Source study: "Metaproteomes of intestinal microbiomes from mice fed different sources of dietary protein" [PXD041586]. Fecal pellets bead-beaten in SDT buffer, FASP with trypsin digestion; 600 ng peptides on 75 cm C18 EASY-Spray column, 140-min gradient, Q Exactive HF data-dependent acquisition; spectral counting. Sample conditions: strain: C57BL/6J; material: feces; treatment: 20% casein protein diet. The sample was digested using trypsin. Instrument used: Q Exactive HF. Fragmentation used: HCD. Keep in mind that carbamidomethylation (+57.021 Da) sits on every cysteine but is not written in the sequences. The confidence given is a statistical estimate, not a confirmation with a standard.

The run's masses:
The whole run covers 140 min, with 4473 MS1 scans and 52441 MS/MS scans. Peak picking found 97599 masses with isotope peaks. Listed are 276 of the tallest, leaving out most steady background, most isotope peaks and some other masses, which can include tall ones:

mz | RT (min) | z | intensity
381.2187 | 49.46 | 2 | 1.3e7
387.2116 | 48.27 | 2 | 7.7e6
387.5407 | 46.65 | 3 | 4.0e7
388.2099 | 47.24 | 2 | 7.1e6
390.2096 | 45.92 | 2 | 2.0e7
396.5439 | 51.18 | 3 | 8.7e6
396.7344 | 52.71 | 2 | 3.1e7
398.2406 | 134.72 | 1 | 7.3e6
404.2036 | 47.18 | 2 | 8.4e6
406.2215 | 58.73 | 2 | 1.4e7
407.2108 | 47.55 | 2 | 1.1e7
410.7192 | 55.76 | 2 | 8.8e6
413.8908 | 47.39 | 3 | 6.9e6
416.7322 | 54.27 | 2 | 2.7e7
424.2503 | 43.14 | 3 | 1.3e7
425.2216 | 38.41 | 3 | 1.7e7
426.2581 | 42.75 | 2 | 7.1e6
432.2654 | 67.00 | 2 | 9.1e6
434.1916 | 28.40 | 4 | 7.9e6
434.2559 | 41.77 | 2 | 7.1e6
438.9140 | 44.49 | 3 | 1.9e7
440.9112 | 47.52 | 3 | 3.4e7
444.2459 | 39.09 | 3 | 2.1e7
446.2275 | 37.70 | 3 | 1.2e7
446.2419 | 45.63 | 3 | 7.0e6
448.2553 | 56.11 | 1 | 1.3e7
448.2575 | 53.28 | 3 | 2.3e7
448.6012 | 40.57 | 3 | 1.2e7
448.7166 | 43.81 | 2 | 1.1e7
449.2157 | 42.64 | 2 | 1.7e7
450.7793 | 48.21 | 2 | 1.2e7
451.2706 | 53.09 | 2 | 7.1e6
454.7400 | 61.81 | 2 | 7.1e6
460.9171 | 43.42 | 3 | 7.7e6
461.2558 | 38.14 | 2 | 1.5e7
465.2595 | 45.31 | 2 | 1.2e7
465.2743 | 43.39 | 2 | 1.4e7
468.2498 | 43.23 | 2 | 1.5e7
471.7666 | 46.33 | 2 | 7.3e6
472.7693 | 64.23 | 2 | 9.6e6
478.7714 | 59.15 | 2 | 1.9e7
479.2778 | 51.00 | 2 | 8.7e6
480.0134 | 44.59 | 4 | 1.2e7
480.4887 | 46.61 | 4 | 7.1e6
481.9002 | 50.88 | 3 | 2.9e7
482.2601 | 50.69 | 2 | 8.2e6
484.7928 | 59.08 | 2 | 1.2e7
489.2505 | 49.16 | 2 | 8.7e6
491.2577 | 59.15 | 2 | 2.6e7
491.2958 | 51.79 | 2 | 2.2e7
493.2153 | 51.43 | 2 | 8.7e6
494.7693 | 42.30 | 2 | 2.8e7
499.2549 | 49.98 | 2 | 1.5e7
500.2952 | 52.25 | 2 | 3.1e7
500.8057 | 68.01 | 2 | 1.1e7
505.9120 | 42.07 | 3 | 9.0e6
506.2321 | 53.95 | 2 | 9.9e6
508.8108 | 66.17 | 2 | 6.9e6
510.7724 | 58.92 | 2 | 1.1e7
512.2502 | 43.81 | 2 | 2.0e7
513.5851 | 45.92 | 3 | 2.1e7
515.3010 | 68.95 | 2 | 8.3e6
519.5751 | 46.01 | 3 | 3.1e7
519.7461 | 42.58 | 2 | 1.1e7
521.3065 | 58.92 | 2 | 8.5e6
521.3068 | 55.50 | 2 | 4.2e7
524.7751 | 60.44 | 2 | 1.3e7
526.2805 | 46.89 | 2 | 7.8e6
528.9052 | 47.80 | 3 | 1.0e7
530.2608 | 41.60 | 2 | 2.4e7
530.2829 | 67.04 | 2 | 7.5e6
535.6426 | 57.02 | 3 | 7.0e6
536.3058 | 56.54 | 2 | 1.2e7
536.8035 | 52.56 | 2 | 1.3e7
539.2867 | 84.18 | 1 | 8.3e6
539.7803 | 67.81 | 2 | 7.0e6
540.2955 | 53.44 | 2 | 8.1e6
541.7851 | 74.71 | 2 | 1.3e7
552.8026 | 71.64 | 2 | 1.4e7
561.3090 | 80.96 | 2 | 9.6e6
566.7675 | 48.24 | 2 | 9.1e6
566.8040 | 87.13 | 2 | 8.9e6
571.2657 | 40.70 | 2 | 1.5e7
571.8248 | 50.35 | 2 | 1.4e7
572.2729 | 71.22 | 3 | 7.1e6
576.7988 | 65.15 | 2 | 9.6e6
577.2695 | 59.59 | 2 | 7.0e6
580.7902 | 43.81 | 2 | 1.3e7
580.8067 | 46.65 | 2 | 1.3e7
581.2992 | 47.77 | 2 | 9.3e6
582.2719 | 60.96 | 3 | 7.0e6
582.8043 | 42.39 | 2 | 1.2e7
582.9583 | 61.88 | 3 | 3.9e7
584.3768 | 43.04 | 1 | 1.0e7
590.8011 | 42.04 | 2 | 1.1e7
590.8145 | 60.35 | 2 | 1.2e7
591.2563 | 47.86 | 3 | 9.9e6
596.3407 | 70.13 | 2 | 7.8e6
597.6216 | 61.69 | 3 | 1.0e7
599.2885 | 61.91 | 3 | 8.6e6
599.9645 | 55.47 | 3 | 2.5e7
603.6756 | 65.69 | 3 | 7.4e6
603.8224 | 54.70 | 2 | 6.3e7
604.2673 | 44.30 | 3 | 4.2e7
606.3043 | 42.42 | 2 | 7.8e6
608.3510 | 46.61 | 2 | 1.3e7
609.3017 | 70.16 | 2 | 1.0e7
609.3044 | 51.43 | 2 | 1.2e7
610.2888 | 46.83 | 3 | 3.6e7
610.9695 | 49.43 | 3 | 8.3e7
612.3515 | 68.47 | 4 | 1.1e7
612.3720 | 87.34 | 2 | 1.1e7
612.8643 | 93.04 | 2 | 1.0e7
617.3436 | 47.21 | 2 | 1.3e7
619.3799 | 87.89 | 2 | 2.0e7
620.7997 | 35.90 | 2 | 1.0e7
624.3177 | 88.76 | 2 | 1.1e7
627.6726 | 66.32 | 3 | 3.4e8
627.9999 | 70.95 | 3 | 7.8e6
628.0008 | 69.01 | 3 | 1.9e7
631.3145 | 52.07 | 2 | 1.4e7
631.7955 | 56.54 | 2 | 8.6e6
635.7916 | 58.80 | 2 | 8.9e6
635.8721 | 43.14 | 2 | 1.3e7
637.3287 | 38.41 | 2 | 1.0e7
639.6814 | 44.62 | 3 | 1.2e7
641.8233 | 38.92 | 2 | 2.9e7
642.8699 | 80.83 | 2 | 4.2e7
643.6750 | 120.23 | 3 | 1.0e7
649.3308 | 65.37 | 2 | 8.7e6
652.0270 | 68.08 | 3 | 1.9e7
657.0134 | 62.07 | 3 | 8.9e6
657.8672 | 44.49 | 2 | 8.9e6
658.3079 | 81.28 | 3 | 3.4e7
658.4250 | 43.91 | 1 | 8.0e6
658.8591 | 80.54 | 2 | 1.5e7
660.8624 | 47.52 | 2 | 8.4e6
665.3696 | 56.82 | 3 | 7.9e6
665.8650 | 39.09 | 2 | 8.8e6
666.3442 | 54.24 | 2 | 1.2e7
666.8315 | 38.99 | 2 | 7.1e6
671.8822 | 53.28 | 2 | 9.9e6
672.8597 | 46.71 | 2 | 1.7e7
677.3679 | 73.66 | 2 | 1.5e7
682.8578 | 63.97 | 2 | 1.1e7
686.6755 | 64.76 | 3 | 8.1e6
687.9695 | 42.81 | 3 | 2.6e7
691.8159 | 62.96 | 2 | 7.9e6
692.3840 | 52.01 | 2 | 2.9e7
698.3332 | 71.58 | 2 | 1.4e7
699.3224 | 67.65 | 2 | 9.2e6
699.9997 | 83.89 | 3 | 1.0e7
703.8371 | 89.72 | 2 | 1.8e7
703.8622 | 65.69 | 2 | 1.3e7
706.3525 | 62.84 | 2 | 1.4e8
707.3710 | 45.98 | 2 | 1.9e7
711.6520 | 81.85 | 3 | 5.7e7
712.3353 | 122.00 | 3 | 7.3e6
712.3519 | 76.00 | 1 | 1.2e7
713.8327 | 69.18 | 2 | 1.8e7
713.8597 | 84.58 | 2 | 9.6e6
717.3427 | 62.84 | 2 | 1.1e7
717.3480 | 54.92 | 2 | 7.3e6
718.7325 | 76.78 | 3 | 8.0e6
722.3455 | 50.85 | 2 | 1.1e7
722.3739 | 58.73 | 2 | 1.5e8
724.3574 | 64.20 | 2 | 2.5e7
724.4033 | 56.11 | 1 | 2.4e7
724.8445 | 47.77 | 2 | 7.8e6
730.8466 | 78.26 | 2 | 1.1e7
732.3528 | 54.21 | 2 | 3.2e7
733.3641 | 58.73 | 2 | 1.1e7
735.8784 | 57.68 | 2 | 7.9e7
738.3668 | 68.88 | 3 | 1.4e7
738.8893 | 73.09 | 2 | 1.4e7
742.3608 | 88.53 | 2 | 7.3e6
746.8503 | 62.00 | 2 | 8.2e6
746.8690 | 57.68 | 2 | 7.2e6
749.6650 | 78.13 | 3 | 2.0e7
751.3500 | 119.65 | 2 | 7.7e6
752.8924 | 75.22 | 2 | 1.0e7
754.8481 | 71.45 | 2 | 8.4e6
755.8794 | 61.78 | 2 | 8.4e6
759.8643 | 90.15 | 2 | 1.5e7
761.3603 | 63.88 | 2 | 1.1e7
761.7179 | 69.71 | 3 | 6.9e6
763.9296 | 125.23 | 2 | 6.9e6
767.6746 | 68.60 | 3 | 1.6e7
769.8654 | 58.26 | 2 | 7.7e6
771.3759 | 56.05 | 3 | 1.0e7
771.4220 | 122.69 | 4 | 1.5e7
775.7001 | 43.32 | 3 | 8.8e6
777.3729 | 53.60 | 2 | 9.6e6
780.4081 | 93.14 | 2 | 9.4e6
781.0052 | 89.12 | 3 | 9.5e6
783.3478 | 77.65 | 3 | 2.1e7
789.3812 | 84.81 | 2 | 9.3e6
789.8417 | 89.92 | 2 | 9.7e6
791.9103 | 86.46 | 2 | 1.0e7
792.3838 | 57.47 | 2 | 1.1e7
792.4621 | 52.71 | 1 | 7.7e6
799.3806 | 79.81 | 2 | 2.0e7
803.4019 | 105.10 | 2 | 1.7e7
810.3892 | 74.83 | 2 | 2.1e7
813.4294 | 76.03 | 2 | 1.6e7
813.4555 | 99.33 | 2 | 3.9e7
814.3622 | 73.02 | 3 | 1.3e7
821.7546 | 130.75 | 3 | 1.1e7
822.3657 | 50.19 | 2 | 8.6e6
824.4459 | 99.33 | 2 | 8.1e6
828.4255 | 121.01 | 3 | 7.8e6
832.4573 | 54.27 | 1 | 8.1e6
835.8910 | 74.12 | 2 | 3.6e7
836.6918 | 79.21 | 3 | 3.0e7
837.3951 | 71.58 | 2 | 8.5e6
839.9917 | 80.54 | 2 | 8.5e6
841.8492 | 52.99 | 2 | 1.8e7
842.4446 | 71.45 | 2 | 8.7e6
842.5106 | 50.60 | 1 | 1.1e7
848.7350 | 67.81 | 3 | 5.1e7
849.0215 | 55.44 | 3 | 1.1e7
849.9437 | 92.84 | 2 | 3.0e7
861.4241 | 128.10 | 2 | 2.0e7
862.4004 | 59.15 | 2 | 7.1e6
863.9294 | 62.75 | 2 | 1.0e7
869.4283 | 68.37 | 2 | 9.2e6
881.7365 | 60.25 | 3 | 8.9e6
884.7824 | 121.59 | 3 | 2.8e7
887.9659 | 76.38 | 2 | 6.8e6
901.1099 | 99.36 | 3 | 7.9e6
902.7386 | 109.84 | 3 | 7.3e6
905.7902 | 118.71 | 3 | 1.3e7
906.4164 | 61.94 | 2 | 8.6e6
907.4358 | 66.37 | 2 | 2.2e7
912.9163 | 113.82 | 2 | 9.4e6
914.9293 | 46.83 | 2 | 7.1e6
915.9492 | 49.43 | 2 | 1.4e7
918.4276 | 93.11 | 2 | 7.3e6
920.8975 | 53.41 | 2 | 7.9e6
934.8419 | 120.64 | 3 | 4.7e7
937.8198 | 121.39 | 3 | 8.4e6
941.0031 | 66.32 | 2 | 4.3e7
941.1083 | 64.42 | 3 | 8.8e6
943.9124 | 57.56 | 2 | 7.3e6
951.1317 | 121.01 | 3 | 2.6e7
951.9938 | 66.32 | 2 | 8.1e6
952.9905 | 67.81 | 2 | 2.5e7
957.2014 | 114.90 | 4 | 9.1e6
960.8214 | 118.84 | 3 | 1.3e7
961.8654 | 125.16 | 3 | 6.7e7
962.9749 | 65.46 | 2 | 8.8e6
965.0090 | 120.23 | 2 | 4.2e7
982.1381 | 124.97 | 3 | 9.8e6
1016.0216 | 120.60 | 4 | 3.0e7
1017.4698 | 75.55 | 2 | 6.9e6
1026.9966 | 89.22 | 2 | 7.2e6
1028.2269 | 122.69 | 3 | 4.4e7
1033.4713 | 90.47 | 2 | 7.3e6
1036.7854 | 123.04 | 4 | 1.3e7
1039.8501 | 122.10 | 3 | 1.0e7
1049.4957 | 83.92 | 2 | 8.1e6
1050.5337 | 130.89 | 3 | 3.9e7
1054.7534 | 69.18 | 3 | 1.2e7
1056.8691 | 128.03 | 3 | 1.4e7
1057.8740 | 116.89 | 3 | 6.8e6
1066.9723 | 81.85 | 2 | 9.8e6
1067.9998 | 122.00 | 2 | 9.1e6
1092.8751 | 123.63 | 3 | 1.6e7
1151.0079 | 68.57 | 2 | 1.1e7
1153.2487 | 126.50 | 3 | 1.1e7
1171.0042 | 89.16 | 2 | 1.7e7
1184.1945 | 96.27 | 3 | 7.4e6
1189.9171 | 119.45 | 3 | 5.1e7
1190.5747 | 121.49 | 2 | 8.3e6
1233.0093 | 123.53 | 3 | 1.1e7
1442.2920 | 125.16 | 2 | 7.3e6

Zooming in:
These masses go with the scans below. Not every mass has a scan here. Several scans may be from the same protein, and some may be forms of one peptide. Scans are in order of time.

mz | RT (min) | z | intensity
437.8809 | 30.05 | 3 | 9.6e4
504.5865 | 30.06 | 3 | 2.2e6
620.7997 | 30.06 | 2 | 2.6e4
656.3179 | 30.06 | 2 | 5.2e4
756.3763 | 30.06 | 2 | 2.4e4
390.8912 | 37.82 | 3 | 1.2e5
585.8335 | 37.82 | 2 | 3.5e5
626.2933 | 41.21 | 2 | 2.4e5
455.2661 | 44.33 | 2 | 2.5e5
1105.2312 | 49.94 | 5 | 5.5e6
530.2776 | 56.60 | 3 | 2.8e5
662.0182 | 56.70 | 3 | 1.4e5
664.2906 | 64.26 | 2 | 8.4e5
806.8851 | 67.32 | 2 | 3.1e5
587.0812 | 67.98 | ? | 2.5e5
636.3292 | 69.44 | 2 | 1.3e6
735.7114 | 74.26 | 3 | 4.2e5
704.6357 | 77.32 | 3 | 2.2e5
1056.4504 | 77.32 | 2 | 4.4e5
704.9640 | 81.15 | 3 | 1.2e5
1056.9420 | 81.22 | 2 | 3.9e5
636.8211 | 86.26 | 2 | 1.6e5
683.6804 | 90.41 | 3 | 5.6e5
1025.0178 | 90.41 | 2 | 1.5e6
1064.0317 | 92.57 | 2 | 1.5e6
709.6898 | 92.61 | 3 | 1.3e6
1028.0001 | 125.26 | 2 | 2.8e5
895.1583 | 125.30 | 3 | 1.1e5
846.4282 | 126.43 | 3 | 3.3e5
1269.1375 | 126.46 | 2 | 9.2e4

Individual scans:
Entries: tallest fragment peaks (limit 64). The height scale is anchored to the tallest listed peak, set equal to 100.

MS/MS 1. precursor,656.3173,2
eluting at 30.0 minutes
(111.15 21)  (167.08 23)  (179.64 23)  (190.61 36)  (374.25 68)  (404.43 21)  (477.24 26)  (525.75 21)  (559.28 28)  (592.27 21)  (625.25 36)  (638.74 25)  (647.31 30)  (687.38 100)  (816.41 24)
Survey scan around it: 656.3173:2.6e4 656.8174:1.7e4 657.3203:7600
Possible peptides:
1. AATDHEPTDARK [90%]
From: Glutamyl aminopeptidase (Enpep, P16406, Mus musculus)
Fragment assignments:
mz,ion
687.38,y6+
374.25,y3+
625.25,b6+
647.31,parent-H2O++
477.24,y8++
816.41,y7+
525.75,y9-H2O++

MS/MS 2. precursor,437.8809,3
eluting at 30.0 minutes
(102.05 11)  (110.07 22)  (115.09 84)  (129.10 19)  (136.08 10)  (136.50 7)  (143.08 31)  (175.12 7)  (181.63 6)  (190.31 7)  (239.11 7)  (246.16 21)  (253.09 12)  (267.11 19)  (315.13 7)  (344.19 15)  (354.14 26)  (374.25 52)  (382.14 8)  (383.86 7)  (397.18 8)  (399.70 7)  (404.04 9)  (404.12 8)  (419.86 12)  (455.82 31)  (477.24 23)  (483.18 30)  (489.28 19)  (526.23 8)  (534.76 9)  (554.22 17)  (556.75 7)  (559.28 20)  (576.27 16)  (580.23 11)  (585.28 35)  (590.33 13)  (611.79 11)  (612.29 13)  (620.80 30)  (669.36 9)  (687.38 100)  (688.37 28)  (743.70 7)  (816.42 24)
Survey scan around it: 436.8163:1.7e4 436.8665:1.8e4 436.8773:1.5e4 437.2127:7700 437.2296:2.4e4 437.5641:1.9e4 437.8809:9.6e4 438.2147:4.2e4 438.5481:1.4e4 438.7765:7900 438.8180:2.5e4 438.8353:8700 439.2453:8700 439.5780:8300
Same neutral mass as scan 1, at another charge and at about the same time. The peaks in common include that scan's y3+, y6+, y7+ and y8++.
Possible peptides:
1. AATDHEPTDARK [99%]
From: Glutamyl aminopeptidase (Enpep, P16406, Mus musculus)
Fragment assignments:
mz,ion
687.38,y6+
115.09,a2+
374.25,y3+
585.28,y10++
143.08,b2+
483.18,int TDHE
620.80,y11++
354.14,int TDH
816.42,y7+
477.24,y8++
110.07,H immonium
267.11,int HE
129.10,y1-H2O+
489.28,y4+
576.27,y10-H2O++
344.19,y6++
590.33,y5+
612.29,y11-NH3++
253.09,int DH
611.79,y11-H2O++
102.05,E immonium
669.36,y6-H2O+
534.76,y9++
382.14,int DHE
399.70,y7-H2O++
239.11,int HE-CO

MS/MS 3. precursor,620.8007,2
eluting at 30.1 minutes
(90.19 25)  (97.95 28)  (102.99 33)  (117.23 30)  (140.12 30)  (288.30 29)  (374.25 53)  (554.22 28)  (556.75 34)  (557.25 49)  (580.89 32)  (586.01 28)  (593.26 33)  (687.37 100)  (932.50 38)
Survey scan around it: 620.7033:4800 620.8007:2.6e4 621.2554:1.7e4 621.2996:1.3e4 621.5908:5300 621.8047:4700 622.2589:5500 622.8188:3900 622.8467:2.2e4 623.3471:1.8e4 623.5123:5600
Against scan 1, the neutral mass is about 71.03 Da lighter. The two peak together, so the shorter may have broken off the longer in the ion source. Shared peaks include scan 1's y3+ and y6+. Moved by the same mass: scan 1's b6+ to 554.22 (b5+ here).
Possible peptides:
1. ATDHEPTDARK [55%]
From: Glutamyl aminopeptidase (Enpep, P16406, Mus musculus), if the peptide is right
Fragment assignments:
mz,ion
687.37,y6+
374.25,y3+
554.22,b5+

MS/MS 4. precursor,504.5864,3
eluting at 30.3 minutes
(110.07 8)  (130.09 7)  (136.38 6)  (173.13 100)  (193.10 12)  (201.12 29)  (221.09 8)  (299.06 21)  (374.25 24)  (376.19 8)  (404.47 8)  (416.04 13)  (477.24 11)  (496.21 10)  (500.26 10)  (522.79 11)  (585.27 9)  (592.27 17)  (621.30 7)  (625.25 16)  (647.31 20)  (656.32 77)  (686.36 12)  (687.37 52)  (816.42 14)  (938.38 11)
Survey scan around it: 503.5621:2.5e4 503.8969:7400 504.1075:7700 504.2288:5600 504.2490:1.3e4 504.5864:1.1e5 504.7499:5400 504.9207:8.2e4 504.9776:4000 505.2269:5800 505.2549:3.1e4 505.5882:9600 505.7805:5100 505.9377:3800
Relative to scan 2, the neutral mass is about 200.12 Da heavier. Shared peaks include scan 2's y3+, y6+, y7+, y8++ and y10++.
Possible peptides:
1. SIAATDHEPTDARK [90%]
From: Glutamyl aminopeptidase (Enpep, P16406, Mus musculus)
Fragment assignments:
mz,ion
173.13,a2+
656.32,y12++
687.37,y6+
201.12,b2+
374.25,y3+
647.31,y12-H2O++
816.42,y7+
477.24,y8++
585.27,y10++
110.07,H immonium
130.09,y1-NH3+

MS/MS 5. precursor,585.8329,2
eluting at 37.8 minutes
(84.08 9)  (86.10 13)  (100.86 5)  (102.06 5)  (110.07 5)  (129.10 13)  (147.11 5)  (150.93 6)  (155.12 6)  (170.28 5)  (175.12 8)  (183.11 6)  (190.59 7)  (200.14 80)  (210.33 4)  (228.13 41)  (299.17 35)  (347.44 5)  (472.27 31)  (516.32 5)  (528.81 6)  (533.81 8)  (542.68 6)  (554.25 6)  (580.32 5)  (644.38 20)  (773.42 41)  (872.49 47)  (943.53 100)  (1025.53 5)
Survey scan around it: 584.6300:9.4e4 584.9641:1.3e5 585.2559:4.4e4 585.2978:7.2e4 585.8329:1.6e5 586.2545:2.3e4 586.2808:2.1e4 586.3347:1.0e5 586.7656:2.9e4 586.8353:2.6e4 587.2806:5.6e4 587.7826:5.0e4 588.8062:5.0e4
Possible peptides:
1. NIAVEQVNKR [99%]
From: Potassium-transporting ATPase alpha chain 2 (Atp12a, Q9Z1W8, Mus musculus)
Fragment assignments:
mz,ion
943.53,y8+
200.14,a2+
872.49,y7+
773.42,y6+
228.13,b2+
299.17,b3+
472.27,y8++
644.38,y5+
86.10,L/I immonium
84.08,K-NH3 immonium
175.12,y1+
528.81,y9++
516.32,y4+
102.06,E immonium

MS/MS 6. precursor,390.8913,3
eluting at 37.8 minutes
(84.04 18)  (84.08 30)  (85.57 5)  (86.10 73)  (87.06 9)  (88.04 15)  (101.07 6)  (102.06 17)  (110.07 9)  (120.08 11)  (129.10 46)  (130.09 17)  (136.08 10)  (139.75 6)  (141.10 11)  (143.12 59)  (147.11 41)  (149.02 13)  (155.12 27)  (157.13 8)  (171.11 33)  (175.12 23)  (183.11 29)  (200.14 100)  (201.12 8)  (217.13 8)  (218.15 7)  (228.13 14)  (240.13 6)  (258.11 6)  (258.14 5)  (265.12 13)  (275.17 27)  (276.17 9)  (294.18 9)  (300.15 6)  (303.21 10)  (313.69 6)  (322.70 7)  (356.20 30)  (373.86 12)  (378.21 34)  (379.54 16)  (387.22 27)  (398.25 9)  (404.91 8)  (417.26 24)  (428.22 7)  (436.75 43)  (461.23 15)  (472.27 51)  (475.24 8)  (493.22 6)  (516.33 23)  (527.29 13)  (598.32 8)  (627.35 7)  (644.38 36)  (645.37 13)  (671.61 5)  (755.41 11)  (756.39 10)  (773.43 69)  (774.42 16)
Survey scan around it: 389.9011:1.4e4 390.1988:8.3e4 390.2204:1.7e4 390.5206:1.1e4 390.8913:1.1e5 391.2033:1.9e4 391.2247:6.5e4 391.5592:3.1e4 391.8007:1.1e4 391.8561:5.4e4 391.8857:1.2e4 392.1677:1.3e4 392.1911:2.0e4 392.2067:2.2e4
The same neutral mass as scan 5, in a different charge state and at about the same time. The peaks in common include scan 5's b2+, y1+, y4+, y5+, y6+ and y8++.
Possible peptides:
1. NIAVEQVNKR [99%]
From: Potassium-transporting ATPase alpha chain 2 (Atp12a, Q9Z1W8, Mus musculus)
Fragment assignments:
mz,ion
200.14,a2+
86.10,L/I immonium
773.43,y6+
143.12,int AV-CO
472.27,y8++
436.75,y7++
644.38,y5+
378.21,y6-H2O++
171.11,int AV
84.08,K-NH3 immonium
387.22,y6++
417.26,y3+
175.12,y1+
516.33,y4+
84.04,E-H2O immonium
102.06,E immonium
228.13,b2+
527.29,b5+
755.41,y6-H2O+
756.39,y6-NH3+
303.21,y2+
87.06,a1+
322.70,y5++
627.35,y5-NH3+
258.11,int EQ
101.07,Q immonium

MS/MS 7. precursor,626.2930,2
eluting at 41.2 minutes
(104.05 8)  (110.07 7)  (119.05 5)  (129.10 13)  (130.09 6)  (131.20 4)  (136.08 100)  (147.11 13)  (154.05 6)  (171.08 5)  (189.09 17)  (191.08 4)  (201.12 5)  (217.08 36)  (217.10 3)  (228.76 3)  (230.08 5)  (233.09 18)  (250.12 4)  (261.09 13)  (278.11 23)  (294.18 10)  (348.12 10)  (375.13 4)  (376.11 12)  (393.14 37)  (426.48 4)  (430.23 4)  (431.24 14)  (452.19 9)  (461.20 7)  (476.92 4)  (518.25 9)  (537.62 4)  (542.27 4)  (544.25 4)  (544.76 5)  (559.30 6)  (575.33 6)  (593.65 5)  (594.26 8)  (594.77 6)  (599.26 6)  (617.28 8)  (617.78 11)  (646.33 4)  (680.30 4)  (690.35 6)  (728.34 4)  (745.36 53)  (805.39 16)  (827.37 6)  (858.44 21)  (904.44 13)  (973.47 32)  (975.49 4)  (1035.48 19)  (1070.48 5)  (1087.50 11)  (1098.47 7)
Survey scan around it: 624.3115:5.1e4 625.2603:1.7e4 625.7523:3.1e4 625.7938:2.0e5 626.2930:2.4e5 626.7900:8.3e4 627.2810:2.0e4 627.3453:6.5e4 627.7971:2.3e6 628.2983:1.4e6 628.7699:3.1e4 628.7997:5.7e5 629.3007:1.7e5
Possible peptides:
1. SEMVDDNWKK [80%]
From: Glutamyl aminopeptidase (Enpep, P16406, Mus musculus), if the peptide is right
Fragment assignments:
mz,ion
217.08,b2+
1035.48,y8+
189.09,a2+
805.39,y6+
147.11,y1+
904.44,y7+
129.10,y1-H2O+
617.78,parent-NH3++
348.12,b3+
518.25,y8++
617.28,parent-H2O++
104.05,M immonium
690.35,y5+
575.33,y4+
130.09,y1-NH3+

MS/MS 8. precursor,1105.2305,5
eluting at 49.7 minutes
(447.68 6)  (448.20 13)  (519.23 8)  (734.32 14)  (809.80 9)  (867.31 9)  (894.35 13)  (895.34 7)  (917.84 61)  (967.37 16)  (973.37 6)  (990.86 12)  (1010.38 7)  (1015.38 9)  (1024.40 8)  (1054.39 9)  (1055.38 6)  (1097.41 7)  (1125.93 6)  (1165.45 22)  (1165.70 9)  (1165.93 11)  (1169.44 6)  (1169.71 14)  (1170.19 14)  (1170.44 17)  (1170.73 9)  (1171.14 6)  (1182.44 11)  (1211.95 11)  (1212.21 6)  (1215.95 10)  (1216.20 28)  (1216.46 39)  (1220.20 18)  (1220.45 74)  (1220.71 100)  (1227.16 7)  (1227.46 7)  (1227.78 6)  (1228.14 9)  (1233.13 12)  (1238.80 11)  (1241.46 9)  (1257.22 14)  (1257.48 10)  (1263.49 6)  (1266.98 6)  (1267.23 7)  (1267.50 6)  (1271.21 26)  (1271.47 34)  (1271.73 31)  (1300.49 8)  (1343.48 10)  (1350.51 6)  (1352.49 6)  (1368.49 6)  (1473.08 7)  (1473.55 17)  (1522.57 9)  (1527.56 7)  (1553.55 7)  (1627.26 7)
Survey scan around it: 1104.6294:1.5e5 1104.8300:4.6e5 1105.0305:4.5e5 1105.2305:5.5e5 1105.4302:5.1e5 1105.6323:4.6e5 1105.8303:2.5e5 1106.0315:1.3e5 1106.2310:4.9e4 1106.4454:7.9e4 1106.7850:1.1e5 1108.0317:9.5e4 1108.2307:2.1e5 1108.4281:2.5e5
Possible peptides: no reliable match

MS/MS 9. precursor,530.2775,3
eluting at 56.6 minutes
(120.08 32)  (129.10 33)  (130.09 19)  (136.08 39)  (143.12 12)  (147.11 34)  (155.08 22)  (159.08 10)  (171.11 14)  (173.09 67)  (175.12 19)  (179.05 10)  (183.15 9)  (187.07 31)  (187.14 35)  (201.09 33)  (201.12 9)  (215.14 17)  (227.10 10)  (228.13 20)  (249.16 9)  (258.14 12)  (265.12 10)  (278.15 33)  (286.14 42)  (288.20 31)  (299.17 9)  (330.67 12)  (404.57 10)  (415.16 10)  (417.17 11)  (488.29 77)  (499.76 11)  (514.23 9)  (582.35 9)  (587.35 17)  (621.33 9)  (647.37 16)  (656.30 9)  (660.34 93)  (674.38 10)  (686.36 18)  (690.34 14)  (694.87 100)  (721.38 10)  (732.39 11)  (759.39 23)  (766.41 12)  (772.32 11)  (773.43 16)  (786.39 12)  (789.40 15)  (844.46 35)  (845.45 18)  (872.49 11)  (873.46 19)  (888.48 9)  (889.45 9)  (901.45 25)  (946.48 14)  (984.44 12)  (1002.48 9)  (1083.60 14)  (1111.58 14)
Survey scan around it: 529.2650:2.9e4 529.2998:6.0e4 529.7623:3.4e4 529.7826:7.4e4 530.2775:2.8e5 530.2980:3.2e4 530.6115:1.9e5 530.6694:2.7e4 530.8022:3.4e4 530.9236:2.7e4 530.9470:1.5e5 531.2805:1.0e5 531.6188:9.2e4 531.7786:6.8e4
Possible peptides:
1. AEFRPGQESVPIMK [99%]
From: Potassium-transporting ATPase alpha chain 2 (Atp12a, Q9Z1W8, Mus musculus)
Fragment assignments:
mz,ion
694.87,y12++
488.29,y4+
173.09,a2+
147.11,y1+
201.09,b2+
278.15,y2+
129.10,y1-H2O+
120.08,F immonium
759.39,y13++
130.09,y1-NH3+
686.36,y12-NH3++
587.35,y5+
786.39,b7+
984.44,b9-H2O+
621.33,y11++
1002.48,b9+

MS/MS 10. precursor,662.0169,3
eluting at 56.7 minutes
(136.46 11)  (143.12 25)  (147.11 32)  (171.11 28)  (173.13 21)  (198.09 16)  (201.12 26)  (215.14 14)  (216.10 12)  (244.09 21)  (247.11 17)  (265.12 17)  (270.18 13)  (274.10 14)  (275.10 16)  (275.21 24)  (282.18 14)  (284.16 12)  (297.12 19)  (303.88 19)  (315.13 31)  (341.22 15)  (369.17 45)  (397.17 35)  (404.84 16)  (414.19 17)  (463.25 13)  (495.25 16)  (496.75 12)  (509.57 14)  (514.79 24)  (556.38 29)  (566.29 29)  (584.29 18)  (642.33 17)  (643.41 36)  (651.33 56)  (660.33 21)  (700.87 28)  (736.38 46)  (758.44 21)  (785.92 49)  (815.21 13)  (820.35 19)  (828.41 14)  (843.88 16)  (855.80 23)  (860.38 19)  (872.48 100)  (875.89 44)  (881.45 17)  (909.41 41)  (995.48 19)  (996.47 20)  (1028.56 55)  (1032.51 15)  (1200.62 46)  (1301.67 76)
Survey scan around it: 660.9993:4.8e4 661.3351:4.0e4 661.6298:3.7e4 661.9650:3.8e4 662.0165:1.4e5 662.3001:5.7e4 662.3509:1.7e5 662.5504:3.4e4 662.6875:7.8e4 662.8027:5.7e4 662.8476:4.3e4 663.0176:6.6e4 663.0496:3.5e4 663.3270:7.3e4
Possible peptides:
1. QDAVVAVTGDGVNDSPALKK [99%]
From: Potassium-transporting ATPase alpha chain 2 (Atp12a, Q9Z1W8, Mus musculus)
Fragment assignments:
mz,ion
872.48,y8+
1301.67,y13+
651.33,y13++
1028.56,y10+
785.92,y16++
736.38,y15++
1200.62,y12+
643.41,y6+
397.17,b4-NH3+
147.11,y1+
315.13,b3+
556.38,y5+
566.29,b6-H2O+
700.87,y14++
171.11,int AV
201.12,int VT
143.12,int AV-CO
275.21,y2+
514.79,y10++
758.44,y7+
244.09,b2+
173.13,int VT-CO
996.47,b11-NH3+
297.12,b3-H2O+
995.48,b11-H2O+
414.19,b4+
642.33,y13-H2O++
495.25,b5-H2O+
341.22,int AVVA
282.18,int PAL
274.10,int TGD
270.18,y5-NH3++
216.10,a2+

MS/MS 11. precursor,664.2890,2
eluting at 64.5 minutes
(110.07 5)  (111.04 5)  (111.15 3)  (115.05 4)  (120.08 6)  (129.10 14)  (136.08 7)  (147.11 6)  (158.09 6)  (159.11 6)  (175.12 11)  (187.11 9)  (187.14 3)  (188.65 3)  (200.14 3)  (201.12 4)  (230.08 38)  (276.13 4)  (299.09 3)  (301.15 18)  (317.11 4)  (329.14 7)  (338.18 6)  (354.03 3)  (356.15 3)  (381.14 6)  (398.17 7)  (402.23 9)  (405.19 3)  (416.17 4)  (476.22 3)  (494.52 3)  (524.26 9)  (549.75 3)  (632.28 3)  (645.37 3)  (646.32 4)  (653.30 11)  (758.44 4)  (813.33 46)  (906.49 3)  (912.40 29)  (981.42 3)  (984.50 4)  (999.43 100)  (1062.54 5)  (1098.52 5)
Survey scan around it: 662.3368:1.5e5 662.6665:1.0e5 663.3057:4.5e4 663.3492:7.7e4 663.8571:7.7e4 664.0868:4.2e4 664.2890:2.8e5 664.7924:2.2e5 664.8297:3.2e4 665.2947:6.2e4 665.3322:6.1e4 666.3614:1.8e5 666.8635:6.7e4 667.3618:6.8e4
Possible peptides:
1. GGDVSVCEWYR [99%]
From: Cytochrome c oxidase subunit 6B1 (Cox6b1, P56391, Mus musculus)
Fragment assignments:
mz,ion
999.43,y7+
813.33,y5+
230.08,b3+
912.40,y6+
301.15,a4+
175.12,y1+
653.30,y4+
524.26,y3+
187.11,int VS
136.08,Y immonium
398.17,b5-H2O+
329.14,b4+
338.18,y2+
159.11,int VS-CO
158.09,y1-NH3+
416.17,b5+
115.05,b2+
981.42,y7-H2O+
549.75,y8++

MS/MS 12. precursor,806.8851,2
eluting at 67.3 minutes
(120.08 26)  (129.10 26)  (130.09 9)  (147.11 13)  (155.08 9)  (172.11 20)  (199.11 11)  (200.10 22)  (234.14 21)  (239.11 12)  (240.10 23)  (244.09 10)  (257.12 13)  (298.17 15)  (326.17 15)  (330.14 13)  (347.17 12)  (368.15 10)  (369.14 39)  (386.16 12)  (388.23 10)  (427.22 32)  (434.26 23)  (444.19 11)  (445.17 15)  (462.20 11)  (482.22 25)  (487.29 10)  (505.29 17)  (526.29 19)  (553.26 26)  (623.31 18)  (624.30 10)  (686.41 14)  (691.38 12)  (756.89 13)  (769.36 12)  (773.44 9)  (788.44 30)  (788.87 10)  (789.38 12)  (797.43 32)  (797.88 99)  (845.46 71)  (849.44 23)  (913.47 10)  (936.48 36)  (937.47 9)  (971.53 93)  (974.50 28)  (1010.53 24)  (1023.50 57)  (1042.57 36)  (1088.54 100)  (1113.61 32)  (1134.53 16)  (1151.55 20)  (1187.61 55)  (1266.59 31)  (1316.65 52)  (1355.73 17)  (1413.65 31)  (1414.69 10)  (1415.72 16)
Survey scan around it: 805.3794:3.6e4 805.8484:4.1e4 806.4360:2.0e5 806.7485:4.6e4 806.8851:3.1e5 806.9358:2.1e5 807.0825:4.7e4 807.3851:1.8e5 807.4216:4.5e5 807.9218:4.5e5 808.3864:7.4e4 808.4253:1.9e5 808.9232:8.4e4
Possible peptides:
1. QAFDQSSGTWASLSK [99%]
From: Potassium-transporting ATPase alpha chain 2 (Atp12a, Q9Z1W8, Mus musculus)
Fragment assignments:
mz,ion
797.88,parent-H2O++
1023.50,y10+
936.48,y9+
1266.59,y12+
1413.65,y13+
129.10,y1-H2O+
120.08,F immonium
434.26,y4+
849.44,y8+
200.10,b2+
234.14,y2+
1151.55,y11+
172.11,a2+
505.29,y5+
1134.53,y11-NH3+
445.17,b4-NH3+
147.11,y1+
330.14,b3-NH3+
691.38,y6+
347.17,b3+
444.19,b4-H2O+
462.20,b4+
487.29,y5-H2O+
130.09,y1-NH3+

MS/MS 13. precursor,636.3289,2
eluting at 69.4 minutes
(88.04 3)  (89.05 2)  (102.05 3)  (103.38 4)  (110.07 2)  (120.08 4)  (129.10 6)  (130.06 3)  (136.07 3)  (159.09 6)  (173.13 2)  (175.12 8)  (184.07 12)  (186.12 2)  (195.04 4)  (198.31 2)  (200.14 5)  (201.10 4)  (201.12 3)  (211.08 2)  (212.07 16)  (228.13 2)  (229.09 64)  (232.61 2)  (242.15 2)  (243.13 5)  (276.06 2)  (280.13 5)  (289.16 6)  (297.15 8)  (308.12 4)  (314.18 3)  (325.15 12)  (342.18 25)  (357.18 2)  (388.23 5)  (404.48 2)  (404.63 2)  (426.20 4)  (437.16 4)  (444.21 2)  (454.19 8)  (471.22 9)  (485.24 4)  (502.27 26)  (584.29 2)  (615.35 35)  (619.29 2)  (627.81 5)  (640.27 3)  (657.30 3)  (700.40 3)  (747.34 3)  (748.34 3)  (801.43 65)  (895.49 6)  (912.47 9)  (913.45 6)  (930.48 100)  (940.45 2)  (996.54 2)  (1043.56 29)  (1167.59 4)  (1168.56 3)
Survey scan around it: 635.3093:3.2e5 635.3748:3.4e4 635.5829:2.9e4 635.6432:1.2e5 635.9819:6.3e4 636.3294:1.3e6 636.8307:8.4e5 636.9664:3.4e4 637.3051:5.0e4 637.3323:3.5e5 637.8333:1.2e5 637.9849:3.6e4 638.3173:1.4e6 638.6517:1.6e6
Possible peptides:
1. NNIEWLNVNR [99%]
From: Glutamyl aminopeptidase (Enpep, P16406, Mus musculus)
Fragment assignments:
mz,ion
930.48,y7+
801.43,y6+
229.09,b2+
615.35,y5+
1043.56,y8+
502.27,y4+
342.18,b3+
212.07,b2-NH3+
325.15,b3-NH3+
471.22,b4+
454.19,b4-NH3+
175.12,y1+
913.45,y7-NH3+
289.16,y2+
159.09,W immonium
200.14,int NI-CO
627.81,parent-NH3++
243.13,int IE
388.23,y3+
201.10,a2+
485.24,y4-NH3+
314.18,a3+
102.05,E immonium
640.27,b5-NH3+
657.30,b5+
211.08,b2-H2O+
357.18,int NIE
228.13,int NI

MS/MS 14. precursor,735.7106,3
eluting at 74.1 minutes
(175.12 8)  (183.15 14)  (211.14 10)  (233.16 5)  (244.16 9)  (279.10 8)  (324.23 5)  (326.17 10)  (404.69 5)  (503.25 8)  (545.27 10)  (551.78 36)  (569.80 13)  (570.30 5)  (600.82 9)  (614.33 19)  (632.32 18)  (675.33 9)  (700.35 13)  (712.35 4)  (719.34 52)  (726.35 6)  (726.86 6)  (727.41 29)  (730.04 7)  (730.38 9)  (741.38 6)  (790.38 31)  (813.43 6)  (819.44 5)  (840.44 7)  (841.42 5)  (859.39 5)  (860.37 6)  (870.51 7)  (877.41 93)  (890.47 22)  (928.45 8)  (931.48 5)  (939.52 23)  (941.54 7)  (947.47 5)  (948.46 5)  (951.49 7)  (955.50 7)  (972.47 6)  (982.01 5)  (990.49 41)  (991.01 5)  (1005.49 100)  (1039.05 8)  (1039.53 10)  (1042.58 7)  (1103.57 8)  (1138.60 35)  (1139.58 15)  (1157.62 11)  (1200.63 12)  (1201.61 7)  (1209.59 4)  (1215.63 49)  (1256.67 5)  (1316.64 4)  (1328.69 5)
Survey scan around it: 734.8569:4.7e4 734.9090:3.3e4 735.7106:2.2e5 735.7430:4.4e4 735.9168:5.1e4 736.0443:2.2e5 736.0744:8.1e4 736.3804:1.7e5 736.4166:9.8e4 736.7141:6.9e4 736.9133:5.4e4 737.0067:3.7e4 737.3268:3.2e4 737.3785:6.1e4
Possible peptides:
1. RETNLLYDPLLSASSNQQR [99%]
From: Glutamyl aminopeptidase (Enpep, P16406, Mus musculus)
Fragment assignments:
mz,ion
1005.49,b8+
877.41,y8+
719.34,y6+
1215.63,b10+
990.49,y9+
551.78,b9++
790.38,y7+
727.41,b6+
890.47,b7+
614.33,b5+
632.32,y5+
183.15,int PL-CO
1200.63,y11+
211.14,int PL
326.17,int DPL
545.27,y4+
600.82,y11++
175.12,y1+
279.10,int YD
503.25,b8++
1103.57,y10+
730.04,parent-NH3+++
951.49,y17-H2O++
860.37,y8-NH3+
972.47,y9-H2O+
859.39,y8-H2O+
324.23,int PLL

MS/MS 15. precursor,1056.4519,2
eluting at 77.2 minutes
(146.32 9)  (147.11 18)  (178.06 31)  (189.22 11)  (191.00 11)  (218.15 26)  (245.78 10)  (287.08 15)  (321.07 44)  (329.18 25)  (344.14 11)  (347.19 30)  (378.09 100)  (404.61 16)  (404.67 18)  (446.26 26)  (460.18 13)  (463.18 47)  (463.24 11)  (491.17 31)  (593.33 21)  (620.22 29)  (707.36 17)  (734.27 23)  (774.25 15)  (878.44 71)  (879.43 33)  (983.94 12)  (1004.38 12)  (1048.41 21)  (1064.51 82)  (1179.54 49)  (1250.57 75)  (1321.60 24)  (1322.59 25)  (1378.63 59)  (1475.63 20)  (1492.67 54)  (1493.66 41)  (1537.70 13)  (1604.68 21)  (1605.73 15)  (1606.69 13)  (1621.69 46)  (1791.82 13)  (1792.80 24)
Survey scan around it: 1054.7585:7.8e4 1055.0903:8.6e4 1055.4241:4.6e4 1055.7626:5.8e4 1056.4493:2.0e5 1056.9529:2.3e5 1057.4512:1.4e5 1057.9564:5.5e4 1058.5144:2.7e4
Possible peptides:
1. CCGLENGAADWGNNFVEAK [99%]
From: Tetraspanin-8 (Tspan8, Q8R3G9, Mus musculus)
Fragment assignments:
mz,ion
378.09,b3+
1064.51,y9+
1250.57,y11+
878.44,y8+
1378.63,y13+
1492.67,y14+
1179.54,y10+
463.18,a4+
321.07,b2+
491.17,b4+
347.19,y3+
620.22,b5+
446.26,y4+
218.15,y2+
329.18,y3-H2O+
1322.59,y12+ isotope
1321.60,y12+
1604.68,y15-NH3+
593.33,y5+
1475.63,y14-NH3+
147.11,y1+
707.36,y6+
774.25,b7-NH3+
460.18,int CGLE
1791.82,y17+

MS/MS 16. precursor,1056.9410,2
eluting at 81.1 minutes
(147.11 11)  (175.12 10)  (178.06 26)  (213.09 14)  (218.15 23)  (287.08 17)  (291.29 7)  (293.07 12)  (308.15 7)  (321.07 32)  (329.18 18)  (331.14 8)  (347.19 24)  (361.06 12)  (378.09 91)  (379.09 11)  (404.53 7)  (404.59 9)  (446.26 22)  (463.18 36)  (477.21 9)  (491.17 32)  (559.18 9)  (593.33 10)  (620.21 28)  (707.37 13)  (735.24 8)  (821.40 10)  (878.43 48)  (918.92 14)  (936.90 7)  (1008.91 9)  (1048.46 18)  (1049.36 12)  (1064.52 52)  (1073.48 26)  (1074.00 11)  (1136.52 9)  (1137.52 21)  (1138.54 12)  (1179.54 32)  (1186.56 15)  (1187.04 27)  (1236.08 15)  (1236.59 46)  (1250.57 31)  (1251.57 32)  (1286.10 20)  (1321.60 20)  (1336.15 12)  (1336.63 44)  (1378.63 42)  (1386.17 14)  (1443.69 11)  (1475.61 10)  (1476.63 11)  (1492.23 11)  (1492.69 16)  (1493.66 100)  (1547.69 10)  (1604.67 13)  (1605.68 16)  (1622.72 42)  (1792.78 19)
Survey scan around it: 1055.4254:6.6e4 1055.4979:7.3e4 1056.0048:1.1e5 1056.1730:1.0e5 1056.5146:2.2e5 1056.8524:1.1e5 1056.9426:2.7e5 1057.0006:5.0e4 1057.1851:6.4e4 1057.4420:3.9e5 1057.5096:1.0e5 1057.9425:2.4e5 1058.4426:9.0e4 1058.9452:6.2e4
Relative to scan 15, this peptide measures about 0.98 Da heavier. Shared peaks include scan 15's y5+, y6+, y8+, y9+, y10+, y11+, y12+ and y13+. Moved by the same mass: scan 15's y14+ to 1493.66, y17+ to 1792.78.
Possible peptides:
1. CCGLEN(deam)GAADWGNNFVEAK [99%]
From: Tetraspanin-8 (Tspan8, Q8R3G9, Mus musculus)
Fragment assignments:
mz,ion
1493.66,y14+
378.09,b3+
1064.52,y9+
878.43,y8+
1378.63,y13+
1622.72,y15+
463.18,a4+
491.17,b4+
321.07,b2+
1179.54,y10+
1251.57,y11+ isotope
1250.57,y11+
620.21,b5+
347.19,y3+
218.15,y2+
446.26,y4+
1321.60,y12+
1792.78,y17+
329.18,y3-H2O+
1605.68,y15-NH3+
707.37,y6+
293.07,a2+
1049.36,b10+
147.11,y1+
1476.63,y14-NH3+
593.33,y5+
821.40,y7+
735.24,b6+
331.14,int CGL

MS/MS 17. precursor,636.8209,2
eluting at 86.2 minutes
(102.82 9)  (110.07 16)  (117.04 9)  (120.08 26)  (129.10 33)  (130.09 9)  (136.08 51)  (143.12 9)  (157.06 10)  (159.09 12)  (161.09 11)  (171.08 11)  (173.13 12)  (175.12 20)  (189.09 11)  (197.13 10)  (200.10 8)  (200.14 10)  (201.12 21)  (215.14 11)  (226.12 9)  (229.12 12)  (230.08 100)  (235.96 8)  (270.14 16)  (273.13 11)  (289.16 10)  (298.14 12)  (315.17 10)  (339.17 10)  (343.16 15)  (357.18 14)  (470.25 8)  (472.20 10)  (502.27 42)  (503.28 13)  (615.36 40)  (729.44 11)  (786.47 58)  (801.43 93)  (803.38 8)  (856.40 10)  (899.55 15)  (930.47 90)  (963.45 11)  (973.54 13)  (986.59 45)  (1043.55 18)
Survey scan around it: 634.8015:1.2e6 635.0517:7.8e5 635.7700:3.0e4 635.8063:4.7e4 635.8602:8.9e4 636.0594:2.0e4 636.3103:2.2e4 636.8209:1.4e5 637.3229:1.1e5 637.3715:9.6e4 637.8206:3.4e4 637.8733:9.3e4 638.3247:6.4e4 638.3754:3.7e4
Relative to scan 13, this peptide measures about 0.98 Da heavier. The peaks in common include that scan's y1+, y2+, y4+, y5+, y6+, y7+ and y8+. Moved by the same mass: scan 13's b2+ to 230.08, b3+ to 343.16, b4+ to 472.20.
Possible peptides:
1. NN(deam)IEWLNVNR [50%]
2. N(deam)NIEWLNVNR [45%]
These differ only in where the modification sits.
From: Glutamyl aminopeptidase (Enpep, P16406, Mus musculus)
Fragment assignments (top candidate):
mz,ion
230.08,b2+
801.43,y6+
930.47,y7+
502.27,y4+
615.36,y5+
201.12,int N(deam)I-CO
175.12,y1+
1043.55,y8+
343.16,b3+
159.09,W immonium
229.12,int N(deam)I
289.16,y2+
472.20,b4+
315.17,a3+

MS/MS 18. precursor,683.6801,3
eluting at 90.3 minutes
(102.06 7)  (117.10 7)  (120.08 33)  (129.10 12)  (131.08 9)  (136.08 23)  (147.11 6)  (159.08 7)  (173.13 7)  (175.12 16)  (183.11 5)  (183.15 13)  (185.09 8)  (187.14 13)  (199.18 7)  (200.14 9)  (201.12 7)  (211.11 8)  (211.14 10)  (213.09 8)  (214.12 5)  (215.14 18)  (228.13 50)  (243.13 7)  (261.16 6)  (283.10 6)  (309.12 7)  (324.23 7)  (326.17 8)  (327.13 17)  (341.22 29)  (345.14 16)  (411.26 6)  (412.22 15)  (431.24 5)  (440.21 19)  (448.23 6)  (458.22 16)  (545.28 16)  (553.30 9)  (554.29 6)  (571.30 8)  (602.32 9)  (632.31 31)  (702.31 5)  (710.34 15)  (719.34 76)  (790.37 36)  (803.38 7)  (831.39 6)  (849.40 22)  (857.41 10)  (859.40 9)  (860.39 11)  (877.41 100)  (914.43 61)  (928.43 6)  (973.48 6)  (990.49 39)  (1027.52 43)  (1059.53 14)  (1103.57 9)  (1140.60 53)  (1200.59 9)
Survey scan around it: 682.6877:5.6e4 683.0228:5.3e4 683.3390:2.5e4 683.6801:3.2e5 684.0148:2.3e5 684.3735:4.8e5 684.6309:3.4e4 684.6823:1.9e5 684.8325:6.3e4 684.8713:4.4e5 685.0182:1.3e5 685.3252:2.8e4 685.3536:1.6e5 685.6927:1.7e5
Relative to scan 14, the neutral mass is about 156.09 Da lighter. The peaks in common include scan 14's y1+, y4+, y5+, y6+, y7+, y8+, y9+ and y10+. Moved by the same mass: scan 14's b5+ to 458.22 (b4+ here), b6+ to 571.30 (b5+ here), b8+ to 849.40 (b7+ here), b10+ to 1059.53 (b9+ here).
Possible peptides:
1. ETNLLYDPLLSASSNQQR [99%]
From: Glutamyl aminopeptidase (Enpep, P16406, Mus musculus)
Fragment assignments:
mz,ion
877.41,y8+
719.34,y6+
228.13,int NL
990.49,y9+
790.37,y7+
632.31,y5+
341.22,int NLL
136.08,Y immonium
849.40,b7+
440.21,b4-H2O+
327.13,b3-H2O+
345.14,b3+
458.22,b4+
175.12,y1+
545.28,y4+
1059.53,b9+
183.15,int PL-CO
860.39,y8-NH3+
211.14,int PL
131.08,int SA-CO
1103.57,y10+
200.14,int NL-CO
859.40,y8-H2O+
553.30,b5-H2O+
326.17,int DPL
213.09,b2-H2O+
571.30,b5+
159.08,int SA
173.13,int LS-CO
102.06,a1+
324.23,int PLL
201.12,int LS
411.26,int PLLS
928.43,b8-H2O+
831.39,b7-H2O+
431.24,y3+
702.31,y6-NH3+
183.11,int LS-H2O

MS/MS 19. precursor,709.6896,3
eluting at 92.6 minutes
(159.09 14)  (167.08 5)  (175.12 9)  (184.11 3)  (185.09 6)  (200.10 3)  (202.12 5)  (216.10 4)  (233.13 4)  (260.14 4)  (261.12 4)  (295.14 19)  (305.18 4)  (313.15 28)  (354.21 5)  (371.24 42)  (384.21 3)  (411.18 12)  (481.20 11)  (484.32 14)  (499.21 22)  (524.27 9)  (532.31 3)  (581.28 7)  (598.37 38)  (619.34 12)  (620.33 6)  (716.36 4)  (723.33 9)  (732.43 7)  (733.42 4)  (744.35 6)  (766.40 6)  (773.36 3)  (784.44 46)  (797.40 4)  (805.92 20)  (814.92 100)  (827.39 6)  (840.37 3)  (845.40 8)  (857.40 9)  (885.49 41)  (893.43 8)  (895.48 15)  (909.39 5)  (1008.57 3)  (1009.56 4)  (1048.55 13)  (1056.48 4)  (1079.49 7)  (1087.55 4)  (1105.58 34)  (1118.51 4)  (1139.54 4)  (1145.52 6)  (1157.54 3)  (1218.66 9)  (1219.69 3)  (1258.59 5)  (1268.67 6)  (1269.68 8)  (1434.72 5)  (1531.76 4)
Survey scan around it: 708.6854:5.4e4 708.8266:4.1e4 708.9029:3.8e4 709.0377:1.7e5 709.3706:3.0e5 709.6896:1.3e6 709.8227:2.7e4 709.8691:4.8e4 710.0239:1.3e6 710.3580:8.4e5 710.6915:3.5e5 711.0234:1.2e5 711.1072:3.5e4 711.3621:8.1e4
Possible peptides:
1. ADPSQPPSELGYTWNIPVR [99%]
From: Glutamyl aminopeptidase (Enpep, P16406, Mus musculus)
Fragment assignments:
mz,ion
814.92,y14++
784.44,y6+
371.24,y3+
885.49,y7+
598.37,y5+
1105.58,y9+
313.15,int PSQ
499.21,b5+
805.92,y14-H2O++
295.14,int PSQ-H2O
484.32,y4+
159.09,W immonium
1048.55,y8+
411.18,int PPSE
481.20,b5-H2O+
175.12,y1+
1218.66,y10+
524.27,int PPSEL
1079.49,b11+
766.40,y13++
185.09,int PS
167.08,int PS-H2O
909.39,b9+
1434.72,y12+
354.21,y3-NH3+
1087.55,y9-H2O+
216.10,int SQ
384.21,y6-NH3++

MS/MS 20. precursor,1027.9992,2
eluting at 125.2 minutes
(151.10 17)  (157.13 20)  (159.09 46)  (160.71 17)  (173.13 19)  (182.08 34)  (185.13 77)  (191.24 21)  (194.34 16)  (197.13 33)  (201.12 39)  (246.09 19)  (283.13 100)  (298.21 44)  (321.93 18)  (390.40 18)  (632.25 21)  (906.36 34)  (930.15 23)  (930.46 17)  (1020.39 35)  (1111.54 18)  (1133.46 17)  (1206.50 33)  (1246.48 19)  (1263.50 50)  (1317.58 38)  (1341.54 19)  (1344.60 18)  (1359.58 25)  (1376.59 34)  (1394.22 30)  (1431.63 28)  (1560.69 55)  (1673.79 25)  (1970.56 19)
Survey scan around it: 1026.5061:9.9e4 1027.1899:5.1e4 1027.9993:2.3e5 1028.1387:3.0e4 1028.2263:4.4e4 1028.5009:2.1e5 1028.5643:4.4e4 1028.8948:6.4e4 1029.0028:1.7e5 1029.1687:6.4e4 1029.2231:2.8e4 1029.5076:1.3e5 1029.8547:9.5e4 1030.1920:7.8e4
Possible peptides:
1. IAIPDFGTGAMENWGLVTY [90%]
From: Glutamyl aminopeptidase (Enpep, P16406, Mus musculus)
Fragment assignments:
mz,ion
283.13,y2+
185.13,b2+
1560.69,b15+
159.09,W immonium
298.21,b3+
1317.58,b13+
182.08,y1+
1673.79,b16+
157.13,a2+

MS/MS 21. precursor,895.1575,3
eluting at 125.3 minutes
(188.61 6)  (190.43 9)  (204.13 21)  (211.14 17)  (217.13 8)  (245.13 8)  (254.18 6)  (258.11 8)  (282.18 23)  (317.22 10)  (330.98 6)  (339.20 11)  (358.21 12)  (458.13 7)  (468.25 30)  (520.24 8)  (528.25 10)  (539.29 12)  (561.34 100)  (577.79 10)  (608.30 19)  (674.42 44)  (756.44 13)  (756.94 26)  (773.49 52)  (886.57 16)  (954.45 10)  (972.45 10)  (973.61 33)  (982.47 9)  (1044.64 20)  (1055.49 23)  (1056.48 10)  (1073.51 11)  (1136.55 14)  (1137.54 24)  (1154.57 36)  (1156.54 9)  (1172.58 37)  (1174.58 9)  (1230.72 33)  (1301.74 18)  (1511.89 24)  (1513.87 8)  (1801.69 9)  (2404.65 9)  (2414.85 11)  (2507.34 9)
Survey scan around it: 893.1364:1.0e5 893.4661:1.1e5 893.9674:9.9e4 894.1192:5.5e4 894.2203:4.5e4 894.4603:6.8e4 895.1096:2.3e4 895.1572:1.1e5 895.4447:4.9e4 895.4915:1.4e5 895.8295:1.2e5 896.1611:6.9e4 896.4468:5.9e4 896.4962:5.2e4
Possible peptides:
1. LSSNGN(deam)GIDLTVPLAGEASLVLPFIGK [50%]
2. LSSN(deam)GNGIDLTVPLAGEASLVLPFIGK [40%]
These differ only in where the modification sits.
From: BPI fold-containing family A member 2 (Bpifa2, P07743, Mus musculus)
Fragment assignments (top candidate):
mz,ion
561.34,y5+
773.49,y7+
674.42,y6+
1172.58,b12+
1154.57,b12-H2O+
1230.72,y12+
973.61,y9+
468.25,int PLAGE
1511.89,y15+
1055.49,b11-H2O+
282.18,int PLA
204.13,y2+
1044.64,y10+
1301.74,y13+
211.14,int PL
886.57,y8+
756.44,y15++
358.21,int LPF
339.20,int PLAG
1073.51,b11+
317.22,y3+
954.45,b10-H2O+
972.45,b10+
1056.48,b11-NH3+
258.11,int AGE
245.13,int PF
217.13,int PF-CO

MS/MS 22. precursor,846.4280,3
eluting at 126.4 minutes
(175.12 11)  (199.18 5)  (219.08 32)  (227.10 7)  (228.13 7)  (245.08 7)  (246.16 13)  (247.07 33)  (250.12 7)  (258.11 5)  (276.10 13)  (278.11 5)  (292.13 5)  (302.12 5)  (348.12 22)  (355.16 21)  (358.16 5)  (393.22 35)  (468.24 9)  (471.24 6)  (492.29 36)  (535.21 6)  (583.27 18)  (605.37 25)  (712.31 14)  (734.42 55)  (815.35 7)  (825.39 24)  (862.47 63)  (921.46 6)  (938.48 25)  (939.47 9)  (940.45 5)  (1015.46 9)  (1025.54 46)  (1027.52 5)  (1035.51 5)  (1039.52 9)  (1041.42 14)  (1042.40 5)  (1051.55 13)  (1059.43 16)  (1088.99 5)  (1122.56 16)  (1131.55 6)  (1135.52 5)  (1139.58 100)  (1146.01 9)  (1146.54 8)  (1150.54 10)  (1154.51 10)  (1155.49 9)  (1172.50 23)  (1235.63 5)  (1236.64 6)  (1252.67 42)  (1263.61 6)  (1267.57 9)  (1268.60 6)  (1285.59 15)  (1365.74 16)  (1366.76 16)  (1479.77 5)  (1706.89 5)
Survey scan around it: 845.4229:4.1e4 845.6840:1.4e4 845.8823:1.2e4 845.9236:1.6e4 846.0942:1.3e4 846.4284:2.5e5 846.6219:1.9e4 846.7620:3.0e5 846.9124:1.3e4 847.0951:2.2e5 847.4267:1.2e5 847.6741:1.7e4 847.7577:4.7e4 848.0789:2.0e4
Possible peptides:
1. DMTPEQLDELLINYQEIVFAR [99%]
From: Potassium-transporting ATPase alpha chain 2 (Atp12a, Q9Z1W8, Mus musculus)
Fragment assignments:
mz,ion
1139.58,y9+
862.47,y7+
734.42,y6+
1025.54,y8+
1252.67,y10+
492.29,y4+
393.22,y3+
247.07,b2+
219.08,a2+
605.37,y5+
1172.50,b10+
348.12,b3+
355.16,int PEQ
583.27,int PEQLD
1365.74,y11+
1059.43,b9+
1122.56,y9-NH3+
1285.59,b11+
712.31,int PEQLDE
1041.42,b9-H2O+
246.16,y2+
175.12,y1+
1154.51,b10-H2O+
1267.57,b11-H2O+
1155.49,b10-NH3+
468.24,int PEQL
815.35,b7+
250.12,int NY-CO
227.10,int PE
228.13,int IN
245.08,int DE
1236.64,y10-NH3+ isotope
535.21,int NYQE
471.24,int LDEL
292.13,int YQ
1235.63,y10-NH3+
278.11,int NY
258.11,int EQ
1042.40,b9-NH3+
358.16,int LDE

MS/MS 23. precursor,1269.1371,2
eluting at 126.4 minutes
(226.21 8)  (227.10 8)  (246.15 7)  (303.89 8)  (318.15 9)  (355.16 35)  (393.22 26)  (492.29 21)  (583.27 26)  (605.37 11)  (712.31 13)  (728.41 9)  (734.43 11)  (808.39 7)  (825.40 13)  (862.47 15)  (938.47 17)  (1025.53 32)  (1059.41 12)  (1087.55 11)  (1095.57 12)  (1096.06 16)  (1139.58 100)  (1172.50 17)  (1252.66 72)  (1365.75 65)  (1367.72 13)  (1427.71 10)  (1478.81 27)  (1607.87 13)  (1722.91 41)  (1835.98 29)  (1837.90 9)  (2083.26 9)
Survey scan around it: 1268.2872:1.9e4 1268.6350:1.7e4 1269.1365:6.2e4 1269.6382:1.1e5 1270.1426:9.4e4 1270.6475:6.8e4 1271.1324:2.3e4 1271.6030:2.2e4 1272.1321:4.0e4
Same neutral mass as scan 22, at another charge and at about the same time. Shared peaks include that scan's y4+, y5+, y6+, y7+, y8+, y9+, y10+ and y11+.
Possible peptides:
1. DMTPEQLDELLINYQEIVFAR [99%]
From: Potassium-transporting ATPase alpha chain 2 (Atp12a, Q9Z1W8, Mus musculus)
Fragment assignments:
mz,ion
1139.58,y9+
1252.66,y10+
1365.75,y11+
1722.91,y14+
355.16,int PEQ
1025.53,y8+
1835.98,y15+
1478.81,y12+
583.27,int PEQLD
393.22,y3+
492.29,y4+
1172.50,b10+
862.47,y7+
1607.87,y13+
1059.41,b9+
1095.57,y18++
605.37,y5+
734.43,y6+
227.10,int PE
246.15,y2+

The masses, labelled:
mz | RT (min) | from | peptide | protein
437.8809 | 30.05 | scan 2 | AATDHEPTDARK | Enpep
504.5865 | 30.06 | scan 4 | SIAATDHEPTDARK | Enpep
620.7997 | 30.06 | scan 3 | ATDHEPTDARK (uncertain) | Enpep, if the peptide is right
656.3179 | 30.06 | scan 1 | AATDHEPTDARK | Enpep
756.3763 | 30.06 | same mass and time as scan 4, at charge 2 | SIAATDHEPTDARK | Enpep
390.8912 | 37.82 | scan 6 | NIAVEQVNKR | Atp12a
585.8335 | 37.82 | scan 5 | NIAVEQVNKR | Atp12a
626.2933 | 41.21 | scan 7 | SEMVDDNWKK (uncertain) | Enpep, if the peptide is right
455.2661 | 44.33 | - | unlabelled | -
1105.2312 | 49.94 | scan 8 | unlabelled | -
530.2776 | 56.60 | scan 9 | AEFRPGQESVPIMK | Atp12a
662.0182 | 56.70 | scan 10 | QDAVVAVTGDGVNDSPALKK | Atp12a
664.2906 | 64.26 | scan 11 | GGDVSVCEWYR | Cox6b1
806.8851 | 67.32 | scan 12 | QAFDQSSGTWASLSK | Atp12a
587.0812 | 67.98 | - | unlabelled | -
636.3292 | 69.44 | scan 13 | NNIEWLNVNR | Enpep
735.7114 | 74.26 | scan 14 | RETNLLYDPLLSASSNQQR | Enpep
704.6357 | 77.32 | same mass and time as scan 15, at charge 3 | CCGLENGAADWGNNFVEAK | Tspan8
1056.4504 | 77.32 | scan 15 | CCGLENGAADWGNNFVEAK | Tspan8
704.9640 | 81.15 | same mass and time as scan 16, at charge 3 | CCGLEN(deam)GAADWGNNFVEAK | Tspan8
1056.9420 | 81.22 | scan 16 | CCGLEN(deam)GAADWGNNFVEAK | Tspan8
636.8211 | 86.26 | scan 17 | NN(deam)IEWLNVNR (site uncertain) | Enpep
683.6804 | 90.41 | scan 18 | ETNLLYDPLLSASSNQQR | Enpep
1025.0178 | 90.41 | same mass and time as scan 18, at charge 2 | ETNLLYDPLLSASSNQQR | Enpep
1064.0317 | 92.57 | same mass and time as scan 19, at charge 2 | ADPSQPPSELGYTWNIPVR | Enpep
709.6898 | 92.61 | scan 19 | ADPSQPPSELGYTWNIPVR | Enpep
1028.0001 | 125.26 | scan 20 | IAIPDFGTGAMENWGLVTY | Enpep
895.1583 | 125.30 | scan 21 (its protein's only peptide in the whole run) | LSSNGN(deam)GIDLTVPLAGEASLVLPFIGK (site uncertain) | Bpifa2 (rests on one peptide)
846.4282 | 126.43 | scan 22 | DMTPEQLDELLINYQEIVFAR | Atp12a
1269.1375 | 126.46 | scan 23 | DMTPEQLDELLINYQEIVFAR | Atp12a

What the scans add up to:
- Scans 1, 2, 4, 13, 14, 17, 18, 19 and 20: 7 peptides of Glutamyl aminopeptidase (Enpep, P16406, Mus musculus). These scans cover residues 208-221, 341-378, 558-576 and 925-934 of its 945 residues. Scans 3 and 7 may belong here too.
- Scans 5, 6, 9, 10, 12, 22 and 23: 5 peptides of Potassium-transporting ATPase alpha chain 2 (Atp12a, Q9Z1W8, Mus musculus). These scans cover residues 420-434, 442-455, 660-669, 683-703 and 719-738 of its 1035 residues.